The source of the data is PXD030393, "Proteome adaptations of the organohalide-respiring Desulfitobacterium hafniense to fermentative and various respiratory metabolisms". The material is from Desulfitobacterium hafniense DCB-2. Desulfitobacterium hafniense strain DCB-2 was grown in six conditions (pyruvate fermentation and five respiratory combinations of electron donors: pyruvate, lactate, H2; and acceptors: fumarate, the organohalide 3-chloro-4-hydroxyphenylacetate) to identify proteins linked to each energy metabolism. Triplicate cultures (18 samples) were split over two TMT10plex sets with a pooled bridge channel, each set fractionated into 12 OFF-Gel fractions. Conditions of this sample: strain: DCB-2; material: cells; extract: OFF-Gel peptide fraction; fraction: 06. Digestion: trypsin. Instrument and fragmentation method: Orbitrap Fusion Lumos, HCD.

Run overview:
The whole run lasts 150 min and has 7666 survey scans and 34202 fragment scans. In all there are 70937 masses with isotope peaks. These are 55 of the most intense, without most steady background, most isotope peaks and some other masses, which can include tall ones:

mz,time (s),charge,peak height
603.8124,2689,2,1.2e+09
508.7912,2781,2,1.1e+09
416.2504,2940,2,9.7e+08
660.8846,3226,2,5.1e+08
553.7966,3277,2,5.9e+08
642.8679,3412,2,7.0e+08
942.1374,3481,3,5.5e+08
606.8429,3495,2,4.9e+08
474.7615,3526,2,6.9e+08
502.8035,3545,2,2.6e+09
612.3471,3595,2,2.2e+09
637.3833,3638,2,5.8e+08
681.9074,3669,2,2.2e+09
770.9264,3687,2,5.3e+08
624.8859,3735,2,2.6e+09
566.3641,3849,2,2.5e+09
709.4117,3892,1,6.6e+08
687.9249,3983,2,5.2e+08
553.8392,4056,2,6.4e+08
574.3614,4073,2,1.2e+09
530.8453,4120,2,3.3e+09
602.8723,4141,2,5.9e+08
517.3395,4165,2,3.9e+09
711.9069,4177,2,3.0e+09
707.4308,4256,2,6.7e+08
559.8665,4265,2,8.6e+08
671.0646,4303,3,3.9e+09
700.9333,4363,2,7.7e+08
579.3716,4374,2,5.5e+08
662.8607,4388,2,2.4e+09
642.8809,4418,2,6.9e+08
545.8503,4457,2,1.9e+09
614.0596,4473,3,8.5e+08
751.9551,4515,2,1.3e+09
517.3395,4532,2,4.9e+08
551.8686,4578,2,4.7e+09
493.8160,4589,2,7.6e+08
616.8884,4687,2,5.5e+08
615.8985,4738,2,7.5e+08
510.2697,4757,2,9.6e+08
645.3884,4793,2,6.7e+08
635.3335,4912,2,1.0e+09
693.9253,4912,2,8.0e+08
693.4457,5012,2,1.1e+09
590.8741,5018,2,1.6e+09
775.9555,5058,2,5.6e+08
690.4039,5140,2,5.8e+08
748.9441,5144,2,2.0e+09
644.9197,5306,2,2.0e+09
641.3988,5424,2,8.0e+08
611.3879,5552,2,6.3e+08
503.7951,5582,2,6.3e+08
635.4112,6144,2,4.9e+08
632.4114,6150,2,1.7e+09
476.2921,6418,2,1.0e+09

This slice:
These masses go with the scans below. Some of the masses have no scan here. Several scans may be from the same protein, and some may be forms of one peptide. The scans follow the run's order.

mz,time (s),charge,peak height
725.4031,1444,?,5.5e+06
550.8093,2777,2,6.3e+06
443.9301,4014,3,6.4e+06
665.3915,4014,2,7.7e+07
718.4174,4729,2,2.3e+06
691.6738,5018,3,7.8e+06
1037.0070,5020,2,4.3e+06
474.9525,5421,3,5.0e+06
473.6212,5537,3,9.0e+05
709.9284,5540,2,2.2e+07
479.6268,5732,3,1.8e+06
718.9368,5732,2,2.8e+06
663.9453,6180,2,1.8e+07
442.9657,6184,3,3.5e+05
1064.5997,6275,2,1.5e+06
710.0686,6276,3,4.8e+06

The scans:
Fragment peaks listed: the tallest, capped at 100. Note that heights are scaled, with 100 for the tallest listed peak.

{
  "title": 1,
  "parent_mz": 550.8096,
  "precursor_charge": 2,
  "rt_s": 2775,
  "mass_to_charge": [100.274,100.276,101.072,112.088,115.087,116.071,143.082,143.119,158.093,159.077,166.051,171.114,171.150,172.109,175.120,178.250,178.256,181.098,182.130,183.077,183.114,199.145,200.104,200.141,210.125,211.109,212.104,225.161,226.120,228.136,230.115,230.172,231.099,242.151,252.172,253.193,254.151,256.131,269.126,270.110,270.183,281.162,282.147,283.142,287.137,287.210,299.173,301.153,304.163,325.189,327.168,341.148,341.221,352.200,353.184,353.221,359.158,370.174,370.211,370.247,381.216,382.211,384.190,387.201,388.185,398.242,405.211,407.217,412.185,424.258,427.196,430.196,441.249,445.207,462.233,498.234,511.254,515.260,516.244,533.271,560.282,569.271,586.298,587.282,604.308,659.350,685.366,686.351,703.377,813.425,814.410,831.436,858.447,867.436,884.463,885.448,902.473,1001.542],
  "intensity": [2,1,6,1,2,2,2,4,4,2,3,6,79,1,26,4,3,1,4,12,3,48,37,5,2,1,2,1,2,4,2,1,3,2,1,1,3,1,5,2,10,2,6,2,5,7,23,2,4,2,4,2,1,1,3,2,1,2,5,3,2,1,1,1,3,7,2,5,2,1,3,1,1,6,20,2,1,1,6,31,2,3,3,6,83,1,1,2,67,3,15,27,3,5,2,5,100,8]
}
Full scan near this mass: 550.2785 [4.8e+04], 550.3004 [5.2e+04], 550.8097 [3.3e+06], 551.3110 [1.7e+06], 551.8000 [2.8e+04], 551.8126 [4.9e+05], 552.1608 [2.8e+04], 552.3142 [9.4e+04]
Assigned peaks: y1+ at 175.12, y2+ at 304.16, y3+ at 405.21, y4+ at 462.23, y5+ at 533.27, y6+ at 604.31, y7+ at 703.38, y8+ at 831.44, y9+ at 902.47, y10+ at 1001.54, b2+ at 199.15, b3+ at 270.18, b4+ at 398.24, y1-NH3+ at 158.09, y2-NH3+ at 287.14, y3-H2O+ at 387.20, y3-NH3+ at 388.19, y4-NH3+ at 445.21, y5-H2O+ at 515.26, y5-NH3+ at 516.24, y6-H2O+ at 586.30, y6-NH3+ at 587.28, y7-H2O+ at 685.37, y7-NH3+ at 686.35, y8-H2O+ at 813.43, y8-NH3+ at 814.41, y8-H2O++ at 407.22, y9-H2O+ at 884.46, y9-NH3+ at 885.45, b3-H2O+ at 252.17, b4-NH3+ at 381.22, a2+ at 171.15, a4+ at 370.25, int. AA-CO at 115.09, int. AA at 143.08, int. VA-CO at 143.12, int. GT at 159.08, int. VA at 171.11, int. AQ-CO at 172.11, int. AQ at 200.10, int. QV-CO at 200.14, int. AGT-H2O at 212.10, int. QV at 228.14, int. AGT at 230.12, int. TE at 231.10, int. VAA at 242.15, int. VAQ at 299.17, int. AAGT at 301.15, int. AGTE at 359.16, int. AQVA at 370.21, Q immonium at 101.07, R-NH3 immonium at 112.09
Potential peptides:
#1 VVAQVAAGTER [very strong, 99%]
Source protein: CO dehydrogenase/acetyl-CoA synthase delta subunit, TIM barrel (Dhaf_2796, B8FXA1)

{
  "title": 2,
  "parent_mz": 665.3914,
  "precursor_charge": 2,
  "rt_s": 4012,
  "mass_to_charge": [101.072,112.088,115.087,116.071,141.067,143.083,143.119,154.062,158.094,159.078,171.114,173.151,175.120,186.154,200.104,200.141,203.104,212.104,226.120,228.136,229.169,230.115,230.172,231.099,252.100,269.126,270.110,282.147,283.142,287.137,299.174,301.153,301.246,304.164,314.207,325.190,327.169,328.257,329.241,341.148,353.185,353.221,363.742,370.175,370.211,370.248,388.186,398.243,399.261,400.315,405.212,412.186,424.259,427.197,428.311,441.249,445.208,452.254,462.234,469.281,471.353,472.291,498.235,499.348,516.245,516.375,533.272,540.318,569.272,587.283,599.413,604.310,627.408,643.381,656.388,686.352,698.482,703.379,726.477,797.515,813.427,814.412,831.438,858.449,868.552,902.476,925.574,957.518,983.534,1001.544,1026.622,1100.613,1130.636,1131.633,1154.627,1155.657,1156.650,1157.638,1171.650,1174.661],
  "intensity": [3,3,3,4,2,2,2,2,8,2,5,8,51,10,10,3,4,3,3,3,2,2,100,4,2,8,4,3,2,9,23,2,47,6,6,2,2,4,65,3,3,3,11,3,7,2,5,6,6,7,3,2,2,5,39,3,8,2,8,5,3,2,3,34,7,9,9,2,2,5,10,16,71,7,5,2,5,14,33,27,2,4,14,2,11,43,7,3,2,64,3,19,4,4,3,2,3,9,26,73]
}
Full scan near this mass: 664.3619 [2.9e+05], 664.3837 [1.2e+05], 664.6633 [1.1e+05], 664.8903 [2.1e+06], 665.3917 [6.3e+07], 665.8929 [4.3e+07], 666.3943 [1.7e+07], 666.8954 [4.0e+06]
Relative to scan 1, this peptide measures about 229.16 Da heavier. Shared peaks include scan 1's y3+, y4+, y5+, y6+, y7+, y8+, y9+ and y10+. Shifted by that mass: scan 1's b2+ to 428.31, b3+ to 499.35, b4+ to 627.41.
Assigned peaks: y1+ at 175.12, y2+ at 304.16, y3+ at 405.21, y4+ at 462.23, y5+ at 533.27, y6+ at 604.31, y7+ at 703.38, y8+ at 831.44, y9+ at 902.48, y10+ at 1001.54, b1+ at 329.24, b2+ at 428.31, b3+ at 499.35, b4+ at 627.41, b5+ at 726.48, b6+ at 797.52, b7+ at 868.55, b8+ at 925.57, b9+ at 1026.62, b10+ at 1155.66, y1-NH3+ at 158.09, y2-NH3+ at 287.14, y3-NH3+ at 388.19, y4-NH3+ at 445.21, y5-NH3+ at 516.25, y6-NH3+ at 587.28, y7-NH3+ at 686.35, y8-H2O+ at 813.43, y8-NH3+ at 814.41, y10-H2O+ at 983.53, a1+ at 301.25, a2+ at 400.32, a3+ at 471.35, a4+ at 599.41, a5+ at 698.48, prec-H2O++ at 656.39, int. AA-CO at 115.09, int. GT-H2O at 141.07, int. AA at 143.08, int. VA-CO at 143.12, int. GT at 159.08, int. VA at 171.11, int. AQ at 200.10, int. QV-CO at 200.14, int. TE-CO at 203.10, int. AGT-H2O at 212.10, int. QV at 228.14, int. AGT at 230.12, int. TE at 231.10, int. VAQ at 299.17, int. AAGT at 301.15, int. AQVA at 370.21, int. VAQV at 398.24, Q immonium at 101.07, R-NH3 immonium at 112.09, whole tag at 230.17
Potential peptides:
#1 (tmt)-VVAQVAAGTER [very strong, 99%]
Source protein: CO dehydrogenase/acetyl-CoA synthase delta subunit, TIM barrel (Dhaf_2796, B8FXA1)

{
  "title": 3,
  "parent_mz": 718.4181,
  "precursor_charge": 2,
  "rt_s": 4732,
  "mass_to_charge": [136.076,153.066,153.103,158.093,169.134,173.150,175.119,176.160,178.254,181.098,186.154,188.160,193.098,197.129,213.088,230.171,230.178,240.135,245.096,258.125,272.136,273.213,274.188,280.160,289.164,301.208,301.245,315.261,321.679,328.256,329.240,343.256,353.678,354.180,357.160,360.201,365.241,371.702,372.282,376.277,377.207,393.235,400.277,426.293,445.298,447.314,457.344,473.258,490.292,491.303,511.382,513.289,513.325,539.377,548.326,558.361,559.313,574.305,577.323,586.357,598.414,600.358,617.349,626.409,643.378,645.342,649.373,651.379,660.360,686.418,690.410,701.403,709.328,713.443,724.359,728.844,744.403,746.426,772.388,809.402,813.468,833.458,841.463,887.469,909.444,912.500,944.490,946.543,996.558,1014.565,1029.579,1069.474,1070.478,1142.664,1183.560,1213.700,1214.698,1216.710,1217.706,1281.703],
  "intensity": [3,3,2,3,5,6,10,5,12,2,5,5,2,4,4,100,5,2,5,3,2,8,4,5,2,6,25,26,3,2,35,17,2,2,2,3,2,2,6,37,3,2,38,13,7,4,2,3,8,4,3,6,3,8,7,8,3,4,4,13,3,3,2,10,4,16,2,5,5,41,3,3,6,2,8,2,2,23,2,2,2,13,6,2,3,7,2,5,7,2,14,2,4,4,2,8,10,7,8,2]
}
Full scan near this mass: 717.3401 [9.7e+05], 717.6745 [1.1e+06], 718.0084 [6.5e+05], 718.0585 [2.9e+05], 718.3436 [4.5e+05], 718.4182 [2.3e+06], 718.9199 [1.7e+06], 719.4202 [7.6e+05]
Assigned peaks: y1+ at 376.28, y2+ at 491.30, y3+ at 548.33, y4+ at 649.37, y5+ at 746.43, y6+ at 833.46, y7+ at 946.54, b1+ at 343.26, b2+ at 490.29, b4+ at 690.41, y8-CH4SO+ at 1029.58, b2-CH4SO+ at 426.29, b3-CH4SO+ at 539.38, b4-CH4SO+ at 626.41, b8-CH4SO+ at 996.56, a1+ at 315.26, prec-CH4SO++ at 686.42, whole tag at 230.17
Potential peptides:
#1 (tmt)-IM(ox)LSPTGDK(tmt) [very strong, 99%]
Source protein: Sigma54 specific transcriptional regulator, Fis family (Dhaf_2964, B8FYR4)

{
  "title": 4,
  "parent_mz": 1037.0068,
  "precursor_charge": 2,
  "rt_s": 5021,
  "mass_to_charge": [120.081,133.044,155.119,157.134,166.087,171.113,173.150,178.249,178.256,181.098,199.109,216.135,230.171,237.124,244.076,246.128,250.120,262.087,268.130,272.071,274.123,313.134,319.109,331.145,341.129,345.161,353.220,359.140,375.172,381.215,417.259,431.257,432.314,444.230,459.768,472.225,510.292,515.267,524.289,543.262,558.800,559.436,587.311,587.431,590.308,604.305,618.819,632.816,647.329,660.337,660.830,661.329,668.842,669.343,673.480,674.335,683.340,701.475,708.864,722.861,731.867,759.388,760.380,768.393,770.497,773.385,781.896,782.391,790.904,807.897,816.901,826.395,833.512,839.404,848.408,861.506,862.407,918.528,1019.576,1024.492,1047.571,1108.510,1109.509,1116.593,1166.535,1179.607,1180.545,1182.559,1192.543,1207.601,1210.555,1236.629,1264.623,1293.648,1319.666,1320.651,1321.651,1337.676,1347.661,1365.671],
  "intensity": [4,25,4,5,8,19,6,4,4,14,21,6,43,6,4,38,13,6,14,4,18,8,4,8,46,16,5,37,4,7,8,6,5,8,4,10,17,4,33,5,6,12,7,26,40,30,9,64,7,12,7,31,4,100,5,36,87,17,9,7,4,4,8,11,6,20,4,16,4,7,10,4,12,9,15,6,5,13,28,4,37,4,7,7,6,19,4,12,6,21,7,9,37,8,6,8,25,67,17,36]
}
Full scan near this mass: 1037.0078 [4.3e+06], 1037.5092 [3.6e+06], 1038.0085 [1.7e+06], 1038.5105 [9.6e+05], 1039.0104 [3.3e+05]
Assigned peaks: y1+ at 166.09, y2+ at 237.12, b1+ at 587.43, b2+ at 701.48, b3+ at 861.51, b4+ at 918.53, b5+ at 1047.57, b6+ at 1207.60, b7+ at 1264.62, b7++ at 632.82, b8+ at 1365.67, b8++ at 683.34, b9++ at 731.87, b10++ at 782.39, b11++ at 862.41, y8-H2O+ at 848.41, b8-H2O+ at 1347.66, b8-H2O++ at 674.34, b9-H2O++ at 722.86, b10-H2O++ at 773.39, a1+ at 559.44, a2+ at 673.48, a3+ at 833.51, a5+ at 1019.58, a6+ at 1179.61, a7+ at 1236.63, a8+ at 1337.68, int. C(cam)GT at 319.11, int. PTC(cam)-H2O at 341.13, int. C(cam)LA at 345.16, int. PTC(cam) at 359.14, int. TC(cam)L at 375.17, int. PTC(cam)L at 472.23, int. PTC(cam)LA at 543.26, F immonium at 120.08, C(cam) immonium at 133.04, whole tag at 230.17
Potential peptides:
#1 (tmt)-K(tmt)NC(cam)GEC(cam)GTPTC(cam)LAF [very strong, 99%]
Source protein: CO dehydrogenase/acetyl-CoA synthase delta subunit, TIM barrel (Dhaf_2796, B8FXA1)

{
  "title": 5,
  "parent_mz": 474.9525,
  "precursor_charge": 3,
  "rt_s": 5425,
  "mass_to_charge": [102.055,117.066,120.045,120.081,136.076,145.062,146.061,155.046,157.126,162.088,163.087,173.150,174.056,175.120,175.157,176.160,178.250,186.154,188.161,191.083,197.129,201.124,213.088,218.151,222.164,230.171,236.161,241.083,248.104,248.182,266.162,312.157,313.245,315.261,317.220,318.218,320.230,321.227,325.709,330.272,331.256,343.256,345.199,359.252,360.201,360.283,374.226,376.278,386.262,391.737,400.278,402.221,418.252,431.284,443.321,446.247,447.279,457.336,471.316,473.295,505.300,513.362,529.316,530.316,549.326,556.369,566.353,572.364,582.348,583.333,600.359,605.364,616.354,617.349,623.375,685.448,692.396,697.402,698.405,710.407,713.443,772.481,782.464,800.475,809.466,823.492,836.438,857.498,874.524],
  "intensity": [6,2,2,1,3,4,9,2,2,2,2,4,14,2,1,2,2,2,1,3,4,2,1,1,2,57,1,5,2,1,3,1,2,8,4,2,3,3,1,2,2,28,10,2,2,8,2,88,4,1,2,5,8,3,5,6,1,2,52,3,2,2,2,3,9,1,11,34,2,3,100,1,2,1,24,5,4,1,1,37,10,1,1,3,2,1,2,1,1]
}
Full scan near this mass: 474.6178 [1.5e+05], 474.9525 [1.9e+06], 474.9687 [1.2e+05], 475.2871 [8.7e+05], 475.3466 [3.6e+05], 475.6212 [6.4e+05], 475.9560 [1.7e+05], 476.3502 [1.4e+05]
Assigned peaks: y1+ at 376.28, y2+ at 566.35, y3+ at 623.38, y4+ at 710.41, y5+ at 823.49, b1+ at 343.26, b2+ at 471.32, b3+ at 600.36, b4+ at 713.44, b5+ at 800.48, b6+ at 857.50, y1-NH3+ at 359.25, y2-NH3+ at 549.33, y3-H2O+ at 605.36, y4-H2O+ at 692.40, b3-H2O+ at 582.35, b3-NH3+ at 583.33, b5-H2O+ at 782.46, a1+ at 315.26, a2+ at 443.32, a3+ at 572.36, a4+ at 685.45, a5+ at 772.48, int. SG-CO at 117.07, int. SG at 145.06, int. IS at 201.12, int. GW(kyn) at 248.10, E immonium at 102.06, whole tag at 230.17
Potential peptides:
#1 (tmt)-LQEISGW(kyn)K(tmt) [strong, 90%]
Source protein: CO dehydrogenase/acetyl-CoA synthase delta subunit, TIM barrel (Dhaf_2796, B8FXA1)

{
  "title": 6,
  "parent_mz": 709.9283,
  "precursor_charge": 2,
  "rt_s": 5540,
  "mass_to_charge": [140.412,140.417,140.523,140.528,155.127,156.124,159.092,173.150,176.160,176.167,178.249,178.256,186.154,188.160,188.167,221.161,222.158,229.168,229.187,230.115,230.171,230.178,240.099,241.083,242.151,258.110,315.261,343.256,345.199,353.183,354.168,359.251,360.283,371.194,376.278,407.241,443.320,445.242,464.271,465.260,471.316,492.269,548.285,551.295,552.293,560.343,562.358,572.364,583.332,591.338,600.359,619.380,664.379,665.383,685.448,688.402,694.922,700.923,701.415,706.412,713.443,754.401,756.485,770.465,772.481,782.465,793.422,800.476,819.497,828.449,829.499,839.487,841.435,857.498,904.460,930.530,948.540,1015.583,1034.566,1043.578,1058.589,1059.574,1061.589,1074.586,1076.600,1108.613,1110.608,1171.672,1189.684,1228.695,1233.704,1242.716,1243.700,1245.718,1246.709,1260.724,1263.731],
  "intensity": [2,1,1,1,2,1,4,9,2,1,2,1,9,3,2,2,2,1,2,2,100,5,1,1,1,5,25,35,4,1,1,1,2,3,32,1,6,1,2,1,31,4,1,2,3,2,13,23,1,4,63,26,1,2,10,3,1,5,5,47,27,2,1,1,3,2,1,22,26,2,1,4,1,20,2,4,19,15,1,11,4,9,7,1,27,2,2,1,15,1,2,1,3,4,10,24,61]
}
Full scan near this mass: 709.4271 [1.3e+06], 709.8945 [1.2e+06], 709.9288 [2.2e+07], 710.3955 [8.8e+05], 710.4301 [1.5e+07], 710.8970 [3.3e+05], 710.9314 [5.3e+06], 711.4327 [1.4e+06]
Compared with scan 5, the neutral mass is about 3.99 Da lighter. Shared peaks include scan 5's b1+, b2+, b3+, b4+, b5+, b6+ and y1+. Shifted by that mass: that scan's y2+ to 562.36, y3+ to 619.38, y4+ to 706.41, y5+ to 819.50.
Assigned peaks: y1+ at 376.28, y2+ at 562.36, y3+ at 619.38, y4+ at 706.41, y5+ at 819.50, y6+ at 948.54, y7+ at 1076.60, b1+ at 343.26, b2+ at 471.32, b3+ at 600.36, b4+ at 713.44, b5+ at 800.48, b6+ at 857.50, b7+ at 1043.58, y1-NH3+ at 359.25, y4-H2O+ at 688.40, y4-NH3++ at 345.20, y6-H2O+ at 930.53, y7-H2O+ at 1058.59, y7-NH3+ at 1059.57, b3-NH3+ at 583.33, b5-H2O+ at 782.47, b6-H2O+ at 839.49, a1+ at 315.26, a2+ at 443.32, a3+ at 572.36, a4+ at 685.45, a5+ at 772.48, a6+ at 829.50, a7+ at 1015.58, prec-H2O++ at 700.92, prec-NH3++ at 701.42, int. QE-CO at 230.12, int. QE-H2O at 240.10, int. QE at 258.11, int. QEI-H2O at 353.18, int. QEI at 371.19, W immonium at 159.09, whole tag at 230.17
Potential peptides:
#1 (tmt)-LQEISGWK(tmt) [very strong, 99%]
Source protein: CO dehydrogenase/acetyl-CoA synthase delta subunit, TIM barrel (Dhaf_2796, B8FXA1)

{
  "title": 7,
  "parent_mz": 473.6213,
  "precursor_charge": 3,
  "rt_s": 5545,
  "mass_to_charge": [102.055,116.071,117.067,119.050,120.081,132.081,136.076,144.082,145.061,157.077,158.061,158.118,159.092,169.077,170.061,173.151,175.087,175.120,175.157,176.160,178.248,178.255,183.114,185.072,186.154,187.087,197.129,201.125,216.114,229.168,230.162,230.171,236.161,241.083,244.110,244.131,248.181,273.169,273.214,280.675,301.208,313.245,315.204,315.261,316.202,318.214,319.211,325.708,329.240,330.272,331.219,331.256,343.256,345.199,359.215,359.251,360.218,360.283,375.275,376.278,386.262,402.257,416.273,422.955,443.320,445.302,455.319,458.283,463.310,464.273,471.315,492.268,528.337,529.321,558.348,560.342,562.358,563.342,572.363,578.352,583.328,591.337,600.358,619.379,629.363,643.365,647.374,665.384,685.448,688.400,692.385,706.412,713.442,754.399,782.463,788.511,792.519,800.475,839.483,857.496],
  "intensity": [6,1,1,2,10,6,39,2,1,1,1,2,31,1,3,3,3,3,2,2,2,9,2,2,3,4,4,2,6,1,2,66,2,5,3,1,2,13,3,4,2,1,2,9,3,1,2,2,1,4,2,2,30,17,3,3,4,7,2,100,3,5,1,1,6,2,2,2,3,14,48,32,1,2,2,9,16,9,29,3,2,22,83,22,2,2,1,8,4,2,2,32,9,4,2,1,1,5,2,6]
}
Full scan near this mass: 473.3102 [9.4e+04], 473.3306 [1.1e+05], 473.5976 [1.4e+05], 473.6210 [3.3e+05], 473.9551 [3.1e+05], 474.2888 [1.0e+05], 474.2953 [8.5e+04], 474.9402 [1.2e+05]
The same neutral mass as scan 6, at another charge and at about the same time. The peaks in common include scan 6's b3+, b4+, b5+, b6+, y1+, y2+, y3+ and y4+.
Assigned peaks: y1+ at 376.28, y2+ at 562.36, y3+ at 619.38, y4+ at 706.41, b1+ at 343.26, b2+ at 471.32, b3+ at 600.36, b4+ at 713.44, b5+ at 800.48, b6+ at 857.50, y1-NH3+ at 359.25, y2-NH3++ at 273.17, y4-H2O+ at 688.40, y4-NH3++ at 345.20, b3-NH3+ at 583.33, b5-H2O+ at 782.46, b6-H2O+ at 839.48, a1+ at 315.26, a2+ at 443.32, a3+ at 572.36, a4+ at 685.45, int. SG-CO at 117.07, int. SG at 145.06, int. IS-H2O at 183.11, int. IS at 201.13, int. GW-CO at 216.11, int. GW at 244.11, E immonium at 102.06, W immonium at 159.09, whole tag at 230.17
Potential peptides:
#1 (tmt)-LQEISGWK(tmt) [very strong, 99%]
Source protein: CO dehydrogenase/acetyl-CoA synthase delta subunit, TIM barrel (Dhaf_2796, B8FXA1)

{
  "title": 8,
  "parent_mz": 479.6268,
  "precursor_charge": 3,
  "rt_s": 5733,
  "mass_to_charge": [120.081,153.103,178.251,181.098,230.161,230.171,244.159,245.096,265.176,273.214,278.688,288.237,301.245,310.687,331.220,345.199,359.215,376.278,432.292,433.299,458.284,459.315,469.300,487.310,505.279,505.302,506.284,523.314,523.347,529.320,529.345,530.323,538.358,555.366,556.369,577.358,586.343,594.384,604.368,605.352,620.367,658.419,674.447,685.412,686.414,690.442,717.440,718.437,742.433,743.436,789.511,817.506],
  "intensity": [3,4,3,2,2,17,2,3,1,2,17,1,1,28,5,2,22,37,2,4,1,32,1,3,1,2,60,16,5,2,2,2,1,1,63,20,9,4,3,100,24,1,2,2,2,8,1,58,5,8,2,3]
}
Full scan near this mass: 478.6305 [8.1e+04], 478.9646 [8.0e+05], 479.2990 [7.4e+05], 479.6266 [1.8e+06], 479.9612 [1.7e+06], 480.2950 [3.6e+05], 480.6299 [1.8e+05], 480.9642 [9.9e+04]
Assigned peaks: y1+ at 376.28, y2+ at 523.31, y3+ at 620.37, y3++ at 310.69, b1+ at 359.22, b2+ at 506.28, b3+ at 605.35, b4+ at 718.44, b5+ at 817.51, y2-CH4SO+ at 459.32, y2-H2O+ at 505.30, y3-CH4SO+ at 556.37, y3-CH4SO++ at 278.69, a1+ at 331.22, a3+ at 577.36, a4+ at 690.44, a5+ at 789.51, int. PM(ox) at 245.10, F immonium at 120.08, whole tag at 230.17
Potential peptides:
#1 (tmt)-EFVLVPM(ox)K(tmt) [very strong, 99%]
Source protein: Porphobilinogen deaminase (hemC, B8G2M2)

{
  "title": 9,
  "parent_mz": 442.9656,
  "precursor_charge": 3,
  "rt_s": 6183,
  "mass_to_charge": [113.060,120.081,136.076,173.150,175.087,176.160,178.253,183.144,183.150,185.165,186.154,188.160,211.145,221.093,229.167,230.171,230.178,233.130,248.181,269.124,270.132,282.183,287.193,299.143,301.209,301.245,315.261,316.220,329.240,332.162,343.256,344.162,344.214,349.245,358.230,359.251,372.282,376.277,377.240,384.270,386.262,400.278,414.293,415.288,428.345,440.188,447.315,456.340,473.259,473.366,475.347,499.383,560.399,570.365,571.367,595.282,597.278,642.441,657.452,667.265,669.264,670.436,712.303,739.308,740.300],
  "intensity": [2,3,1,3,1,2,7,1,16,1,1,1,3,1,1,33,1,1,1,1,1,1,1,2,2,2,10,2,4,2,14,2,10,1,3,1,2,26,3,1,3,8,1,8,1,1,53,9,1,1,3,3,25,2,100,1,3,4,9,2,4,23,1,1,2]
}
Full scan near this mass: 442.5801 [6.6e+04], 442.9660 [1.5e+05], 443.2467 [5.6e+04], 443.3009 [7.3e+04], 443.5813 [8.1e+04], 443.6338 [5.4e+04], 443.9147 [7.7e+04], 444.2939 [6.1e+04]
Assigned peaks: y1+ at 376.28, y2+ at 447.32, y3+ at 560.40, y4+ at 657.45, b1+ at 343.26, b2+ at 456.34, b3+ at 571.37, b4+ at 670.44, y1-NH3+ at 359.25, a1+ at 315.26, a2+ at 428.35, a4+ at 642.44, int. PL-CO at 183.15, int. PL at 211.15, int. PLA at 282.18, whole tag at 230.17
Potential peptides:
#1 (tmt)-ILDVPLAK(tmt) [very strong, 99%]
Source protein: Porphobilinogen deaminase (hemC, B8G2M2)

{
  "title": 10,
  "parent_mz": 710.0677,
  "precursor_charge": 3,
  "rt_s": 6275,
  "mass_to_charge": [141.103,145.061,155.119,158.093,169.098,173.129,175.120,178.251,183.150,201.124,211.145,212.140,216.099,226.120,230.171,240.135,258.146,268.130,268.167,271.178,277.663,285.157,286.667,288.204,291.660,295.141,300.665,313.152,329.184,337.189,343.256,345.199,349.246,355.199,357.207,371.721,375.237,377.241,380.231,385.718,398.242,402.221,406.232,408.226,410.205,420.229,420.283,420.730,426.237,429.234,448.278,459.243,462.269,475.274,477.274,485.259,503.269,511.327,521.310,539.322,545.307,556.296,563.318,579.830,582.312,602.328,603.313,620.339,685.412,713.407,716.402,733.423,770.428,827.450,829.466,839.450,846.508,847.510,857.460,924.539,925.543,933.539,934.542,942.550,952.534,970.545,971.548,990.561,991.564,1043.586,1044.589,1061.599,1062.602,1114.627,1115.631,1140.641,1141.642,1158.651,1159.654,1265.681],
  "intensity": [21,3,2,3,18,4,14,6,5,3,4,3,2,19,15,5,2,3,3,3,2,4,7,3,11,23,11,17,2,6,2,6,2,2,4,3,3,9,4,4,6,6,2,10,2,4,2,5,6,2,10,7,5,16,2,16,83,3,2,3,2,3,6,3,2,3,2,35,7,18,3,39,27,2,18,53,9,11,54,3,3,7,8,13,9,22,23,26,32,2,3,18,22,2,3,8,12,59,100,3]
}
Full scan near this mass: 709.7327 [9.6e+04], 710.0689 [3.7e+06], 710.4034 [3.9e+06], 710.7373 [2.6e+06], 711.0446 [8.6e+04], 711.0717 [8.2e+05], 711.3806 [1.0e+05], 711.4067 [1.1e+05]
Assigned peaks: y1+ at 175.12, y2+ at 288.20, y3+ at 375.24, y4+ at 462.27, y5+ at 563.32, y6+ at 620.34, y7+ at 733.42, y8+ at 846.51, y9+ at 933.54, y10+ at 990.56, y11+ at 1061.60, y12+ at 1158.65, y12++ at 579.83, b1+ at 345.20, b2+ at 402.22, b3+ at 503.27, b5+ at 713.41, b6+ at 770.43, b7+ at 857.46, b8+ at 970.55, y1-NH3+ at 158.09, y2-NH3+ at 271.18, y5-H2O+ at 545.31, y6-H2O+ at 602.33, y6-NH3+ at 603.31, y7-NH3+ at 716.40, y11-H2O+ at 1043.59, y12-H2O+ at 1140.64, b3-H2O+ at 485.26, b4-H2O+ at 582.31, b7-H2O+ at 839.45, b8-H2O+ at 952.53, a3+ at 475.27, a5+ at 685.41, a7+ at 829.47, a8+ at 942.55, int. PA-CO at 141.10, int. GS at 145.06, int. PA at 169.10, int. SL-CO at 173.13, int. PL-CO at 183.15, int. SL at 201.12, int. PL at 211.15, int. AGS at 216.10, int. PAG at 226.12, int. LGS-H2O at 240.14, int. LGS at 258.15, int. PLG at 268.17, int. PAGS at 313.15, int. AGSI at 329.18, int. PLGS at 355.20, int. PAGSI at 426.24, int. PAGSII at 539.32, whole tag at 230.17, b8+ 13C at 971.55, y10+ 13C at 991.56, y11+ 13C at 1062.60
Potential peptides:
#1 (tmt)-DGTPLGSLPAGSIIGTSSLR [very strong, 99%]
Source protein: Porphobilinogen deaminase (hemC, B8G2M2)

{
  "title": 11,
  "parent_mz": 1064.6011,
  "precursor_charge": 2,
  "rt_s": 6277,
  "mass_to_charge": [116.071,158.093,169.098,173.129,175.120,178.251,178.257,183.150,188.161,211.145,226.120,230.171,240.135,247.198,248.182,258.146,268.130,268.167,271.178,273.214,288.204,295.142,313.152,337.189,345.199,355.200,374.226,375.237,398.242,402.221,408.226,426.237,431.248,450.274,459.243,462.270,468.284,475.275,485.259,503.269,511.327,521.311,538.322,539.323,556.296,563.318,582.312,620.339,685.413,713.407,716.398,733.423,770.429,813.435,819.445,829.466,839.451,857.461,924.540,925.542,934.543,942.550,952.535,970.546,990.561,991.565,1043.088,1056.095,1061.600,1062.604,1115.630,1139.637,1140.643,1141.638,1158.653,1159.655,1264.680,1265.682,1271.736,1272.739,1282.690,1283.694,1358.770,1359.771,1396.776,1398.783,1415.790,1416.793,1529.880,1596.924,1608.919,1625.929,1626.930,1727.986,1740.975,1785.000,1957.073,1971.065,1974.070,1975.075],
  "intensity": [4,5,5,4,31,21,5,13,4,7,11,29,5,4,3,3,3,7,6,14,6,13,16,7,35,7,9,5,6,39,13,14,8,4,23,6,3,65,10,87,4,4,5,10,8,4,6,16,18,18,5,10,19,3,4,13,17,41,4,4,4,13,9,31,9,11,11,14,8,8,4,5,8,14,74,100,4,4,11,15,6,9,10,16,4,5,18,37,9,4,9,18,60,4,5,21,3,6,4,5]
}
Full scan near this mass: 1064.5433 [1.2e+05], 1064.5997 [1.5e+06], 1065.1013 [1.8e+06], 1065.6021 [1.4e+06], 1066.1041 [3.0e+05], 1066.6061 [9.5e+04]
Same neutral mass as scan 10, at another charge and at about the same time. The peaks in common include scan 10's y3+, y4+, y5+, y6+, y7+, y10+, y11+ and y12+.
Assigned peaks: y1+ at 175.12, y2+ at 288.20, y3+ at 375.24, y4+ at 462.27, y5+ at 563.32, y6+ at 620.34, y7+ at 733.42, y10+ at 990.56, y11+ at 1061.60, y12+ at 1158.65, y13+ at 1271.74, y14+ at 1358.77, y15+ at 1415.79, y17+ at 1625.93, b1+ at 345.20, b2+ at 402.22, b3+ at 503.27, b5+ at 713.41, b6+ at 770.43, b7+ at 857.46, b8+ at 970.55, b12+ at 1282.69, y1-NH3+ at 158.09, y2-NH3+ at 271.18, y7-NH3+ at 716.40, y12-H2O+ at 1140.64, b3-H2O+ at 485.26, b4-H2O+ at 582.31, b7-H2O+ at 839.45, b8-H2O+ at 952.54, b12-H2O+ at 1264.68, a2+ at 374.23, a3+ at 475.28, a5+ at 685.41, a7+ at 829.47, a8+ at 942.55, prec-NH3++ at 1056.10, int. PA at 169.10, int. PL-CO at 183.15, int. PL at 211.15, int. PAG at 226.12, int. LGS-H2O at 240.14, int. LGS at 258.15, int. PLG at 268.17, int. PAGS at 313.15, int. PLGS at 355.20, int. PAGSI at 426.24, int. PLGSL at 468.28, int. PAGSII at 539.32, whole tag at 230.17, y11+ 13C at 1062.60, y12+ 13C at 1159.66, b12-H2O+ 13C at 1265.68, y13+ 13C at 1272.74, b12+ 13C at 1283.69, y14+ 13C at 1359.77
Potential peptides:
#1 (tmt)-DGTPLGSLPAGSIIGTSSLR [very strong, 99%]
Source protein: Porphobilinogen deaminase (hemC, B8G2M2)

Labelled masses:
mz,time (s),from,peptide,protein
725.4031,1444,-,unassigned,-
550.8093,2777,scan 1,VVAQVAAGTER,"CO dehydrogenase/acetyl-CoA synthase delta subunit, TIM barrel (B8FXA1)"
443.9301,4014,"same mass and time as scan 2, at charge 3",(tmt)-VVAQVAAGTER,"CO dehydrogenase/acetyl-CoA synthase delta subunit, TIM barrel (B8FXA1)"
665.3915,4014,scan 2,(tmt)-VVAQVAAGTER,"CO dehydrogenase/acetyl-CoA synthase delta subunit, TIM barrel (B8FXA1)"
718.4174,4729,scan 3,(tmt)-IM(ox)LSPTGDK(tmt),"Sigma54 specific transcriptional regulator, Fis family (B8FYR4)"
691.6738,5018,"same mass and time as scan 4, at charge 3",(tmt)-K(tmt)NC(cam)GEC(cam)GTPTC(cam)LAF,"CO dehydrogenase/acetyl-CoA synthase delta subunit, TIM barrel (B8FXA1)"
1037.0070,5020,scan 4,(tmt)-K(tmt)NC(cam)GEC(cam)GTPTC(cam)LAF,"CO dehydrogenase/acetyl-CoA synthase delta subunit, TIM barrel (B8FXA1)"
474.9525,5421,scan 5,(tmt)-LQEISGW(kyn)K(tmt),"CO dehydrogenase/acetyl-CoA synthase delta subunit, TIM barrel (B8FXA1)"
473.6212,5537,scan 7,(tmt)-LQEISGWK(tmt),"CO dehydrogenase/acetyl-CoA synthase delta subunit, TIM barrel (B8FXA1)"
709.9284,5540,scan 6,(tmt)-LQEISGWK(tmt),"CO dehydrogenase/acetyl-CoA synthase delta subunit, TIM barrel (B8FXA1)"
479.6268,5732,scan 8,(tmt)-EFVLVPM(ox)K(tmt),hemC
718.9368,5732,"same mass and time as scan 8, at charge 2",(tmt)-EFVLVPM(ox)K(tmt),hemC
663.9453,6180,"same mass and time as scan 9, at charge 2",(tmt)-ILDVPLAK(tmt),hemC
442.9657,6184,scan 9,(tmt)-ILDVPLAK(tmt),hemC
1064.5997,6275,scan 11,(tmt)-DGTPLGSLPAGSIIGTSSLR,hemC
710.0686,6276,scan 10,(tmt)-DGTPLGSLPAGSIIGTSSLR,hemC

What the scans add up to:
- Scans 1, 2, 4, 5, 6 and 7: 3 peptides of CO dehydrogenase/acetyl-CoA synthase delta subunit, TIM barrel (Dhaf_2796, B8FXA1). These scans cover residues 15-28, 143-153 and 415-422 of its 440 residues.
- Scans 8, 9, 10 and 11: 3 peptides of Porphobilinogen deaminase (hemC, B8G2M2). These scans cover residues 33-40, 46-53 and 110-129 of its 308 residues.